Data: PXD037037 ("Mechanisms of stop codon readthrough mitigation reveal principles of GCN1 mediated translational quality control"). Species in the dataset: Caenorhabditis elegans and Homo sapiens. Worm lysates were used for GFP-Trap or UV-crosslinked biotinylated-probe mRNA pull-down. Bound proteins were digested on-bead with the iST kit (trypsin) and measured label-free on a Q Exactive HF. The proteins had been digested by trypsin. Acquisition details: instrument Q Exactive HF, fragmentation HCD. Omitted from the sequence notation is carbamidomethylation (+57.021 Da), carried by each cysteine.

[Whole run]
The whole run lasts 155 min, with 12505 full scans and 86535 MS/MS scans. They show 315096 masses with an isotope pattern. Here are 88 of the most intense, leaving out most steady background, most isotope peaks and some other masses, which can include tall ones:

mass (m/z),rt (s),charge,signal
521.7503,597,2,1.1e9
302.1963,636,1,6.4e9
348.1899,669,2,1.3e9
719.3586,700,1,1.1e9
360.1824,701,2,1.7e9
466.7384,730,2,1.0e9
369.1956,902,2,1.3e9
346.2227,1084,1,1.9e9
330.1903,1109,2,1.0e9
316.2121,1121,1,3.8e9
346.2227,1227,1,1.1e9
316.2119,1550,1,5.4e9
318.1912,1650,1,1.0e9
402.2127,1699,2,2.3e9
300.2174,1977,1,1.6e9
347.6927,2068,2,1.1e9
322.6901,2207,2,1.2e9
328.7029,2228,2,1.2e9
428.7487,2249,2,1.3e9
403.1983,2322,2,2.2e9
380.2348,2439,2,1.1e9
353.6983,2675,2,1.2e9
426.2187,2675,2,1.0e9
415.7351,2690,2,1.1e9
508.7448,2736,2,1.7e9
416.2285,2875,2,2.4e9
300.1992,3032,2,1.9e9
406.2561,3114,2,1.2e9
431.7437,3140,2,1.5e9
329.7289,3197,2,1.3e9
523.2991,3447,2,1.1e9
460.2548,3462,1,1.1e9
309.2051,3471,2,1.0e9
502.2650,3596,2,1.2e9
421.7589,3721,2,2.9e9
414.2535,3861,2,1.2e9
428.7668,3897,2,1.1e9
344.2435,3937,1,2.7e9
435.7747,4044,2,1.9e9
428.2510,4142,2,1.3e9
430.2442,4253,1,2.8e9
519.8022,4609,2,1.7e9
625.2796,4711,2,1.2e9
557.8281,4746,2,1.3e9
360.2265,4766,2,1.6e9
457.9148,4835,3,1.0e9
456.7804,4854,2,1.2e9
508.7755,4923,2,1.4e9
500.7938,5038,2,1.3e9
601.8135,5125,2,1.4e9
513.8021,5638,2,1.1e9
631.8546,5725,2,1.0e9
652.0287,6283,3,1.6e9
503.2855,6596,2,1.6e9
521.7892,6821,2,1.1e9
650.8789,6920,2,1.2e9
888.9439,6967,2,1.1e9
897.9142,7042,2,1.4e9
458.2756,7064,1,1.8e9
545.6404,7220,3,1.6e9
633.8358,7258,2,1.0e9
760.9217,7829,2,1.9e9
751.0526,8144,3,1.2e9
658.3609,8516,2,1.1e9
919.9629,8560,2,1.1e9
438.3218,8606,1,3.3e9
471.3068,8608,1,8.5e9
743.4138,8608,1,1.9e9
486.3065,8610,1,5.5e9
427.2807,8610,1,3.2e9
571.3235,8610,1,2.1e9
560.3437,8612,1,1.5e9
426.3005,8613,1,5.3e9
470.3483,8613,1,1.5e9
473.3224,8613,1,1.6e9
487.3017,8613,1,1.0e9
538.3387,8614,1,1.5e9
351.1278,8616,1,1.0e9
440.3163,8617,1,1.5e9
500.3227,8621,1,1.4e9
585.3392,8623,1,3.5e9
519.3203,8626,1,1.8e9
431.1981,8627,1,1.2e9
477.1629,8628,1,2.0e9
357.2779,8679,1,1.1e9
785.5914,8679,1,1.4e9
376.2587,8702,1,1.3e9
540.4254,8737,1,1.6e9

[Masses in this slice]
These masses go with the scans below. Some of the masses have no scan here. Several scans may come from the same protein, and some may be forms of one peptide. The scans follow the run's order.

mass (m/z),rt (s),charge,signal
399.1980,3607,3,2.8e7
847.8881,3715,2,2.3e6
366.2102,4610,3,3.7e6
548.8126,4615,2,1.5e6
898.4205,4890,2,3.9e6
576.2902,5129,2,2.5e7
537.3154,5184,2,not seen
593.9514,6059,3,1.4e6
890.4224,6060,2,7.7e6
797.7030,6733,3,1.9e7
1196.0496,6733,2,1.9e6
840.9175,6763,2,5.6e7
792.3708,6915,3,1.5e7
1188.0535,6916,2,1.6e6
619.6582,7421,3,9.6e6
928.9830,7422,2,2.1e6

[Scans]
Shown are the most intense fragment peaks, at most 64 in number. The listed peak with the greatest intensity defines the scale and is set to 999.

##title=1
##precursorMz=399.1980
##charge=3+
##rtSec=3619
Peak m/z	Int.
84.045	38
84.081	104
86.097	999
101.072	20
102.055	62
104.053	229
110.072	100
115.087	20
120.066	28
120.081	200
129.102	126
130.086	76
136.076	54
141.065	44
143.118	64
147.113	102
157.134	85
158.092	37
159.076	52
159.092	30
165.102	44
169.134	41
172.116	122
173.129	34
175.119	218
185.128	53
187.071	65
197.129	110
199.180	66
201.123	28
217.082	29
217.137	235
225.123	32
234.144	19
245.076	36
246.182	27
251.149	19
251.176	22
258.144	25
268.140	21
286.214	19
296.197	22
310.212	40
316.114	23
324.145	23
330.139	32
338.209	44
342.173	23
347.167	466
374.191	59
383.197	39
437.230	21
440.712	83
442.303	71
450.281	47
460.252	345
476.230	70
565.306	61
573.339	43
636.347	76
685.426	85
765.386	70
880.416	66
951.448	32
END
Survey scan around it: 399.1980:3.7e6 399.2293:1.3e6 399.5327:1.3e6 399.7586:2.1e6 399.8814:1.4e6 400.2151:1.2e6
Peptide matches: {"MLADEADRFK": 0.99}
Peak labels: 84.05 (immonium E-H2O), 84.08 (immonium K-NH3), 86.10 (immonium L/I), 102.06 (immonium E), 104.05 (immonium M), 120.08 (immonium F), 129.10 (y1-H2O), 130.09 (y1-NH3), 147.11 (y1), 157.13 (internal LA-CO), 159.08 (internal AD-CO), 185.13 (internal LA), 187.07 (internal AD), 217.08 (internal DE-CO), 217.14 (a2), 245.08 (internal DE), 316.11 (internal ADE), 374.19 (y6-H2O++), 383.20 (y6++), 440.71 (y7++), 450.28 (y3), 476.23 (y8++), 565.31 (y4), 636.35 (y5), 765.39 (y6), 880.42 (y7), 951.45 (y8)

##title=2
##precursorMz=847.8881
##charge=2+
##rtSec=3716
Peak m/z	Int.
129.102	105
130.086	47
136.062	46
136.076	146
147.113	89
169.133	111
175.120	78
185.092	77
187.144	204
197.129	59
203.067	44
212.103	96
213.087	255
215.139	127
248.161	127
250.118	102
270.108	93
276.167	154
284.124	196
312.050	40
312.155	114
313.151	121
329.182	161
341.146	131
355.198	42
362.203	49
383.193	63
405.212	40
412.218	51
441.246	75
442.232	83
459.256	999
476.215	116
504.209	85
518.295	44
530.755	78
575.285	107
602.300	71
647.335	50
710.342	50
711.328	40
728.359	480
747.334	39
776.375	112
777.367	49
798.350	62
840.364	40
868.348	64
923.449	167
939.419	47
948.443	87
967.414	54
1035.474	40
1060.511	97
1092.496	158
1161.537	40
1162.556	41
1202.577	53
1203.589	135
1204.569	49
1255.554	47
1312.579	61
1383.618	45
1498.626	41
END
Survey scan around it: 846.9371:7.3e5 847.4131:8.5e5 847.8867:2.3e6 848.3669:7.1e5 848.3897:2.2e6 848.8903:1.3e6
Peptide matches: {"VPDAGYGSGYPGDPNTK": 0.99}
Peak labels: 129.10 (y1-H2O), 130.09 (y1-NH3), 136.08 (immonium Y), 147.11 (y1), 169.13 (a2), 185.09 (internal PD-CO), 197.13 (b2), 212.10 (internal PN), 213.09 (internal PD), 248.16 (y2), 270.11 (internal PGD), 284.12 (internal PDA), 312.16 (b3), 313.15 (internal PNT), 341.15 (internal PDAG), 355.20 (a4), 362.20 (y3), 383.19 (b4), 441.25 (y4-H2O), 442.23 (y4-NH3), 459.26 (y4), 504.21 (internal PDAGY), 710.34 (y7-H2O), 711.33 (y7-NH3), 728.36 (y7), 747.33 (b8), 798.35 (y16++), 939.42 (a10), 948.44 (y9), 967.41 (b10), 1035.47 (y10), 1092.50 (y11), 1255.55 (y12), 1312.58 (y13), 1383.62 (y14)
Likely interfering peptide: SDDDTTHFEEIETR (2+), giving 175.12 (y1), 203.07 (b2), 276.17 (y2), 405.21 (y3), 518.30 (y4), 647.34 (y5), 776.38 (y6), 923.45 (y7), 1060.51 (y8)

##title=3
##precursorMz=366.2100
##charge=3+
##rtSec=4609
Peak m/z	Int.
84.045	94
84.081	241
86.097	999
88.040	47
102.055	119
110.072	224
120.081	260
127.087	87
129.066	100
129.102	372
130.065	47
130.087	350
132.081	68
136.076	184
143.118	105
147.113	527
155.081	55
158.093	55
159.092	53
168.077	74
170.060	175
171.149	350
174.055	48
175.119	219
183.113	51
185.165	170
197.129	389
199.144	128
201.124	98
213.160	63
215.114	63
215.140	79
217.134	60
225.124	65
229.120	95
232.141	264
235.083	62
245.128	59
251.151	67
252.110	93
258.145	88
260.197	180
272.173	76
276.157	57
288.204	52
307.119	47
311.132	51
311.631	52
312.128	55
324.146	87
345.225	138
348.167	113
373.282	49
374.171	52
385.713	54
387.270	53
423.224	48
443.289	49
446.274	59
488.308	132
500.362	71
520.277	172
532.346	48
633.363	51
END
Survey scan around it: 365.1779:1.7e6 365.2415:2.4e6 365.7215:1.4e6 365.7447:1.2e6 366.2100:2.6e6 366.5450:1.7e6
Peptide matches: {"VLNHLPFEK": 0.99}
Peak labels: 84.05 (immonium E-H2O), 84.08 (immonium K-NH3), 86.10 (immonium L/I), 102.06 (immonium E), 110.07 (immonium H), 120.08 (immonium F), 129.10 (y1-H2O), 130.09 (y1-NH3), 147.11 (y1), 185.17 (a2), 213.16 (b2), 258.15 (y2-H2O), 276.16 (y2), 374.17 (internal PFE), 385.71 (y6++), 423.22 (y3), 520.28 (y4), 633.36 (y5)

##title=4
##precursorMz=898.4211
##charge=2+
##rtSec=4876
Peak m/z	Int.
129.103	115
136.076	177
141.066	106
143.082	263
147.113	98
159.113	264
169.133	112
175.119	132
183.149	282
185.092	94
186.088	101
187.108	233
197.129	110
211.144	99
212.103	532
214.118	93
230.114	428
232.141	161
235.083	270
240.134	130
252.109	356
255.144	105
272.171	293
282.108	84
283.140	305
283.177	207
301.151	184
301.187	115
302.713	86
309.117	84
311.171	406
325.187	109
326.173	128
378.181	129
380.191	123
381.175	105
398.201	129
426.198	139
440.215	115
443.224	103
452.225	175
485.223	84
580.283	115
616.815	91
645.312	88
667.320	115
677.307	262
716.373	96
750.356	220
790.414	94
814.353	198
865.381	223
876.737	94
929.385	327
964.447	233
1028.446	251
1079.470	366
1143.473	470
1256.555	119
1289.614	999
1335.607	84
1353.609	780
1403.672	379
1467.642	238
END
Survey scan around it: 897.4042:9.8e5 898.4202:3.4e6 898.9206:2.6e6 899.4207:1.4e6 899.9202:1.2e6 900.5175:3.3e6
Peptide matches: {"AASVNPIDVDM[+15.9949]SQGYGR": 0.99}
Peak labels: 136.08 (immonium Y), 143.08 (b2), 159.11 (internal SV-CO), 175.12 (y1), 183.15 (internal PI-CO), 186.09 (internal QG), 187.11 (internal SV), 211.14 (internal PI), 212.10 (b3-H2O), 214.12 (internal VN), 230.11 (b3), 232.14 (y2), 283.14 (internal SVN-H2O), 301.15 (internal SVN), 311.17 (b4-H2O), 325.19 (internal NPI), 326.17 (internal PID), 378.18 (y3-NH3), 398.20 (internal SVNP), 426.20 (b5-NH3), 440.22 (internal NPID), 443.22 (b5), 452.23 (y4), 580.28 (y5), 645.31 (y12-CH4SO++), 667.32 (y6), 677.31 (y12++), 750.36 (y7-CH4SO), 814.35 (y7), 865.38 (y8-CH4SO), 929.39 (y8), 964.45 (y9-CH4SO), 1028.45 (y9), 1079.47 (y10-CH4SO), 1143.47 (y10), 1256.56 (y11), 1289.61 (y12-CH4SO), 1335.61 (y12-H2O), 1353.61 (y12), 1467.64 (y13)

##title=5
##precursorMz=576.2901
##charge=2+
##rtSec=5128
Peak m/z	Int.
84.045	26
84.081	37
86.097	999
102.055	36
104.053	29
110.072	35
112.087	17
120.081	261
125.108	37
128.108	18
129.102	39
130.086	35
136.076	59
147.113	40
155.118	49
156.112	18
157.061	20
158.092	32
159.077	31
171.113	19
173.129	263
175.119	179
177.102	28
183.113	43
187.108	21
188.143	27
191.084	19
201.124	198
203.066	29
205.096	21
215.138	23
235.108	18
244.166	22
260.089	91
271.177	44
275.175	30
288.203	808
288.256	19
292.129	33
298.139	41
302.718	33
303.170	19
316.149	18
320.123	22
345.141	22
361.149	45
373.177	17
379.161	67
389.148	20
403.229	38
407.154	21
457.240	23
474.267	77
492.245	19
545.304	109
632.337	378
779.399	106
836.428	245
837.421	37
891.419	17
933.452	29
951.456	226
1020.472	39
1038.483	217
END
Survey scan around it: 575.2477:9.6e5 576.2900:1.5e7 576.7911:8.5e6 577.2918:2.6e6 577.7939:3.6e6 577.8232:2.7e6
Peptide matches: {"LSDGFSAADLR": 0.99}
Peak labels: 86.10 (immonium L/I), 112.09 (immonium R-NH3), 120.08 (immonium F), 158.09 (y1-NH3), 159.08 (internal SA), 173.13 (a2), 175.12 (y1), 177.10 (internal GF-CO), 183.11 (b2-H2O), 201.12 (b2), 203.07 (internal SD), 205.10 (internal GF), 235.11 (internal FS), 260.09 (internal SDG), 271.18 (y2-NH3), 288.20 (y2), 292.13 (internal GFS), 298.14 (b3-H2O), 316.15 (b3), 320.12 (internal DGF), 345.14 (internal SAAD), 373.18 (b4), 403.23 (y3), 407.15 (internal SDGF), 457.24 (y4-NH3), 474.27 (y4), 545.30 (y5), 632.34 (y6), 779.40 (y7), 836.43 (y8), 933.45 (y9-H2O), 951.46 (y9), 1020.47 (y10-H2O), 1038.48 (y10)

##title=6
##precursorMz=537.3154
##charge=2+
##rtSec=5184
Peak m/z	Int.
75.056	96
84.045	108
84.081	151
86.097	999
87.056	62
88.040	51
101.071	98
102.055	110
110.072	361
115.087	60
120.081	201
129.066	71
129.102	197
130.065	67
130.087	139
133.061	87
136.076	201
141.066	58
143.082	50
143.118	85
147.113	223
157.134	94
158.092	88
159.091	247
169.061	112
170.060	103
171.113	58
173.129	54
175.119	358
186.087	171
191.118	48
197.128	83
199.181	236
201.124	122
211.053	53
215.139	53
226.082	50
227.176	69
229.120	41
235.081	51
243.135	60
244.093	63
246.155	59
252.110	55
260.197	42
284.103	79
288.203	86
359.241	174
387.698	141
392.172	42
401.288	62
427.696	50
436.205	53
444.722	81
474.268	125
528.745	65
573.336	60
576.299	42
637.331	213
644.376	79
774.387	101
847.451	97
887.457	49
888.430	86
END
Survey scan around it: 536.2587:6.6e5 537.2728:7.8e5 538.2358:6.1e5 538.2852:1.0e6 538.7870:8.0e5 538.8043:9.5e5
Peptide matches: {"LLSAIDSNLK": 0.90}
Peak labels: 84.08 (immonium K-NH3), 86.10 (immonium L/I), 87.06 (immonium N), 88.04 (immonium D), 129.10 (y1-H2O), 130.09 (y1-NH3), 147.11 (y1), 199.18 (a2), 227.18 (b2), 260.20 (y2), 576.30 (y5), 847.45 (y8)

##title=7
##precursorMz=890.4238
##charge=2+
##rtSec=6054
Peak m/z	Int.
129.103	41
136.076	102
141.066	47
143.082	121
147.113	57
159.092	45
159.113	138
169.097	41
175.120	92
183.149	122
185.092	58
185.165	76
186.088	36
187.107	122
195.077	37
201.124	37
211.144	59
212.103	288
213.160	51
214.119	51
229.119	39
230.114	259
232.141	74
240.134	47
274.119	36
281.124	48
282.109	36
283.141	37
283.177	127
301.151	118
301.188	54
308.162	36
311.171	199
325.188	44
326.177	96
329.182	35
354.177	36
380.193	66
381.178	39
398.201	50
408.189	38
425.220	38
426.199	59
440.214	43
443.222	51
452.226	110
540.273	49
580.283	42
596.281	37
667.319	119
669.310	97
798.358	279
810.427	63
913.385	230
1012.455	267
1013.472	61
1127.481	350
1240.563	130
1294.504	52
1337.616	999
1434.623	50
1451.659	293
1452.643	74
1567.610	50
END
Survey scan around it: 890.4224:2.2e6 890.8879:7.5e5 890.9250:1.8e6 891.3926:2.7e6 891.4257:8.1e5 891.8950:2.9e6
Compared with scan 4, the neutral mass is about 15.99 Da lighter. Recurring here: that scan's b2, b3, b5, y1, y2, y4, y5 and y6. Moved by the same mass: scan 4's y7 to 798.36, y8 to 913.39, y9 to 1012.46, y10 to 1127.48, y11 to 1240.56.
Peptide matches: {"AASVNPIDVDMSQGYGR": 0.99}
Peak labels: 136.08 (immonium Y), 143.08 (b2), 159.11 (internal SV-CO), 169.10 (internal SV-H2O), 175.12 (y1), 183.15 (internal PI-CO), 186.09 (internal QG), 187.11 (internal SV), 201.12 (internal ID-CO), 211.14 (internal PI), 212.10 (b3-H2O), 214.12 (internal VN), 229.12 (internal ID), 230.11 (b3), 232.14 (y2), 283.14 (internal SVN-H2O), 301.15 (internal SVN), 301.19 (a4), 311.17 (b4-H2O), 325.19 (internal NPI), 329.18 (b4), 398.20 (internal SVNP), 426.20 (b5-NH3), 440.21 (internal NPID), 443.22 (b5), 452.23 (y4), 540.27 (b6), 580.28 (y5), 667.32 (y6), 669.31 (y12++), 798.36 (y7), 913.39 (y8), 1012.46 (y9), 1127.48 (y10), 1240.56 (y11), 1337.62 (y12), 1434.62 (y13-NH3), 1451.66 (y13)

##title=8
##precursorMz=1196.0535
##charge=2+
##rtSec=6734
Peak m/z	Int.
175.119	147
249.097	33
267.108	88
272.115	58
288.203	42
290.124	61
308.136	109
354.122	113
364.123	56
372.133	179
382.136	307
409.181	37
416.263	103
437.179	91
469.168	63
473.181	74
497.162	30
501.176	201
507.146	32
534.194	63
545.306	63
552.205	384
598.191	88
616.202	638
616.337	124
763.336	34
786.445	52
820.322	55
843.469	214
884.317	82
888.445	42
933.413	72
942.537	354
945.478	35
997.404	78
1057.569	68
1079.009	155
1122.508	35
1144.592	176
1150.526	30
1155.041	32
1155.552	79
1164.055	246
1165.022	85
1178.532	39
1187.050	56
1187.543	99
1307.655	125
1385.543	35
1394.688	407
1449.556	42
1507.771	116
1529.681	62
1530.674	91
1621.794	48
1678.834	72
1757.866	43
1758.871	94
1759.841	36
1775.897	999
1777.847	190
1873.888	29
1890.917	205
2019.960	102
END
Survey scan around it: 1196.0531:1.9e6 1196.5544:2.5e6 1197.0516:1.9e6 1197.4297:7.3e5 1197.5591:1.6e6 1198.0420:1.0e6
Peptide matches: {"M[+15.9949]SHEDPGNISYSDVGGLAEQIR": 0.99}
Peak labels: 175.12 (y1), 249.10 (internal HE-H2O), 267.11 (internal HE), 288.20 (y2), 308.14 (b3-CH4SO), 354.12 (b3-H2O), 364.12 (internal HED-H2O), 372.13 (b3), 382.14 (internal HED), 416.26 (y3), 437.18 (b4-CH4SO), 469.17 (internal SHED), 473.18 (a4), 501.18 (b4), 545.31 (y4), 552.21 (b5-CH4SO), 598.19 (b5-H2O), 616.20 (b5), 616.34 (y5), 786.45 (y7), 820.32 (b8-CH4SO), 843.47 (y8), 884.32 (b8), 888.45 (y17++), 942.54 (y9), 997.40 (b9), 1057.57 (y10), 1079.01 (y20++), 1144.59 (y11), 1187.05 (parent-H2O++), 1187.54 (parent-NH3++), 1307.66 (y12), 1394.69 (y13), 1449.56 (b13), 1507.77 (y14), 1678.83 (y16), 1757.87 (y17-H2O), 1758.87 (y17-NH3), 1775.90 (y17), 1873.89 (y18-NH3), 1890.92 (y18), 2019.96 (y19)

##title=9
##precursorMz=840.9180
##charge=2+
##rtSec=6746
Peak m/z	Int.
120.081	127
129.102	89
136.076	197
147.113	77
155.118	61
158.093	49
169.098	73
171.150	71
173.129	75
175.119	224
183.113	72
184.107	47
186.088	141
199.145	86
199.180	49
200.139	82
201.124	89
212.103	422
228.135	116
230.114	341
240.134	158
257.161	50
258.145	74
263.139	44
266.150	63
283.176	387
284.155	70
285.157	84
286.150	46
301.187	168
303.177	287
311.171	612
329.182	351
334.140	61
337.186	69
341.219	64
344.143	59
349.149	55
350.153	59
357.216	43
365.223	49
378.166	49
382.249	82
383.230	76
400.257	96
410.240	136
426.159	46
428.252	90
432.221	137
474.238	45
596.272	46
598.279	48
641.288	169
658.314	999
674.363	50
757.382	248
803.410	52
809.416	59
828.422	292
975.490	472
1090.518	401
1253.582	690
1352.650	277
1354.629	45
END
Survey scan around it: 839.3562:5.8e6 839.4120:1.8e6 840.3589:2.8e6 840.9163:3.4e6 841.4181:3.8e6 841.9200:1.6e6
Peptide matches: {"AGTVVYDFAVPEEQR": 0.99}
Peak labels: 120.08 (immonium F), 136.08 (immonium Y), 158.09 (y1-NH3), 171.15 (internal VV-CO), 173.13 (internal TV-CO), 175.12 (y1), 183.11 (internal TV-H2O), 199.15 (internal VV), 201.12 (internal TV), 212.10 (b3-H2O), 230.11 (b3), 240.13 (internal GTV-H2O), 258.15 (internal GTV), 263.14 (internal VY), 286.15 (y2-NH3), 301.19 (a4), 303.18 (y2), 311.17 (b4-H2O), 329.18 (b4), 334.14 (internal DFA), 357.22 (internal GTVV), 378.17 (internal VYD), 400.26 (a5), 410.24 (b5-H2O), 428.25 (b5), 432.22 (y3), 641.29 (y5-NH3), 658.31 (y5), 757.38 (y6), 828.42 (y7), 975.49 (y8), 1090.52 (y9), 1253.58 (y10), 1352.65 (y11)

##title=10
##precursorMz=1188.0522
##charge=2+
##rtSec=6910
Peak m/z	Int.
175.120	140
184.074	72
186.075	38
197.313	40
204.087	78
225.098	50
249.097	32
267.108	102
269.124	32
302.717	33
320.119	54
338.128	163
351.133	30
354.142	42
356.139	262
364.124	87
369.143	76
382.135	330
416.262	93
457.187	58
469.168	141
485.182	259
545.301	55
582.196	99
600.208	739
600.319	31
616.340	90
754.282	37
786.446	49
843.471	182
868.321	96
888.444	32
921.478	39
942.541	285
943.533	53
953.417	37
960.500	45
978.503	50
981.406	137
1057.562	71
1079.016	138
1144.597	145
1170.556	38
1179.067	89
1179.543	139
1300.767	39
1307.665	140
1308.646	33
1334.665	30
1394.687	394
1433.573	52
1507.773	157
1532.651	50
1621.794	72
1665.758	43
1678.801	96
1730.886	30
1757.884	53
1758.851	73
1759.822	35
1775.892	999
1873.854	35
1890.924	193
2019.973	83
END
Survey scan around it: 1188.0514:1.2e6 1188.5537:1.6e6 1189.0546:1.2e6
Compared with scan 8, the neutral mass is about 16.00 Da lighter. Shared peaks include that scan's y12, y13, y14, y17, y17++, y18, y19 and y20++. Shifted by that mass: that scan's b3 to 356.14, b4 to 485.18, b5 to 600.21, b8 to 868.32, b9 to 981.41.
Peptide matches: {"MSHEDPGNISYSDVGGLAEQIR": 0.99}
Peak labels: 175.12 (y1), 225.10 (internal SH), 249.10 (internal HE-H2O), 267.11 (internal HE), 269.12 (internal PGN), 338.13 (b3-H2O), 354.14 (internal SHE), 356.14 (b3), 364.12 (internal HED-H2O), 382.14 (internal HED), 416.26 (y3), 457.19 (a4), 469.17 (internal SHED), 485.18 (b4), 545.30 (y4), 582.20 (b5-H2O), 600.21 (b5), 616.34 (y5), 754.28 (b7), 786.45 (y7), 843.47 (y8), 868.32 (b8), 888.44 (y17++), 942.54 (y9), 953.42 (a9), 981.41 (b9), 1057.56 (y10), 1079.02 (y20++), 1144.60 (y11), 1179.07 (parent-H2O++), 1179.54 (parent-NH3++), 1307.67 (y12), 1394.69 (y13), 1433.57 (b13), 1507.77 (y14), 1532.65 (b14), 1621.79 (y15), 1757.88 (y17-H2O), 1758.85 (y17-NH3), 1775.89 (y17), 1890.92 (y18), 2019.97 (y19)

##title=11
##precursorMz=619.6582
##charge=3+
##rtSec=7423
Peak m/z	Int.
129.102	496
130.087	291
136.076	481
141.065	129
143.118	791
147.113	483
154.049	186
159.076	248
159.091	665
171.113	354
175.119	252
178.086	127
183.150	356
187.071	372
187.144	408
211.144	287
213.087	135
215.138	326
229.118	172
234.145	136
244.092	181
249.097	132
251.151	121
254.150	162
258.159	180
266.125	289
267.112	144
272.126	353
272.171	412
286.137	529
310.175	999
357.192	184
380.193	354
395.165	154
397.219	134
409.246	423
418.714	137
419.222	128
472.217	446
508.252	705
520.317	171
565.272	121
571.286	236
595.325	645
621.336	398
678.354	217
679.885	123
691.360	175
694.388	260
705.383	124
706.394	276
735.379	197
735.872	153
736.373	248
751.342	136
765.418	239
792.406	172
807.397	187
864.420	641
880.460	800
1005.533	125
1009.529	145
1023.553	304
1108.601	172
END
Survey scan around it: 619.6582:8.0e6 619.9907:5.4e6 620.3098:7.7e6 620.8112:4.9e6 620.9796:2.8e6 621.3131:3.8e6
Peptide matches: {"LEHQIGEGIDAVWVYK": 0.99}
Peak labels: 129.10 (y1-H2O), 130.09 (y1-NH3), 136.08 (immonium Y), 143.12 (internal IG-CO), 147.11 (y1), 159.08 (internal GE-CO), 159.09 (immonium W), 171.11 (internal IG), 187.07 (internal GE), 215.14 (a2), 229.12 (internal ID), 244.09 (internal GEG), 266.13 (internal HQ), 310.18 (y2), 357.19 (internal AVW), 380.19 (b3), 395.17 (internal EHQ), 409.25 (y3), 472.22 (internal DAVW), 508.25 (b4), 595.33 (y4), 621.34 (b5), 678.35 (b6), 694.39 (y5), 765.42 (y6), 807.40 (b7), 864.42 (b8), 880.46 (y7)

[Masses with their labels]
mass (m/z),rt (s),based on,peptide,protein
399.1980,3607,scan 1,MLADEADRFK,Protein containing ALS2cr12 (ALS2CR12) signature (Q22882)
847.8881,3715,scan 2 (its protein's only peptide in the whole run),VPDAGYGSGYPGDPNTK,rnh-2 (rests on one peptide)
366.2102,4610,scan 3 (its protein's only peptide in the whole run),VLNHLPFEK,C37H5.5 (rests on one peptide)
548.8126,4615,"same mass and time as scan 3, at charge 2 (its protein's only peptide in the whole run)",VLNHLPFEK,C37H5.5 (rests on one peptide)
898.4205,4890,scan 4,AASVNPIDVDM[+15.9949]SQGYGR,rad-8
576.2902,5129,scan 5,LSDGFSAADLR,rpt-4
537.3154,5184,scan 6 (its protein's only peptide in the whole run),LLSAIDSNLK,ddx-52 (rests on one peptide)
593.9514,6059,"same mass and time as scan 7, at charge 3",AASVNPIDVDMSQGYGR,rad-8
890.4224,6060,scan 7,AASVNPIDVDMSQGYGR,rad-8
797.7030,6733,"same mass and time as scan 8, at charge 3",M[+15.9949]SHEDPGNISYSDVGGLAEQIR,rpt-4
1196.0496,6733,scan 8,M[+15.9949]SHEDPGNISYSDVGGLAEQIR,rpt-4
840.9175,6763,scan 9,AGTVVYDFAVPEEQR,lpd-9
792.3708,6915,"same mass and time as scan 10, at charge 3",MSHEDPGNISYSDVGGLAEQIR,rpt-4
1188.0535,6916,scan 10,MSHEDPGNISYSDVGGLAEQIR,rpt-4
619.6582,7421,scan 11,LEHQIGEGIDAVWVYK,Y39A1A.21
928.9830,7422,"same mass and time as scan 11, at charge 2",LEHQIGEGIDAVWVYK,Y39A1A.21

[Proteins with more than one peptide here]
- Scans 5, 8 and 10: 2 peptides of Probable 26S proteasome regulatory subunit 10B (rpt-4, O17071). These scans cover residues 139-160 and 351-361 of its 406 residues.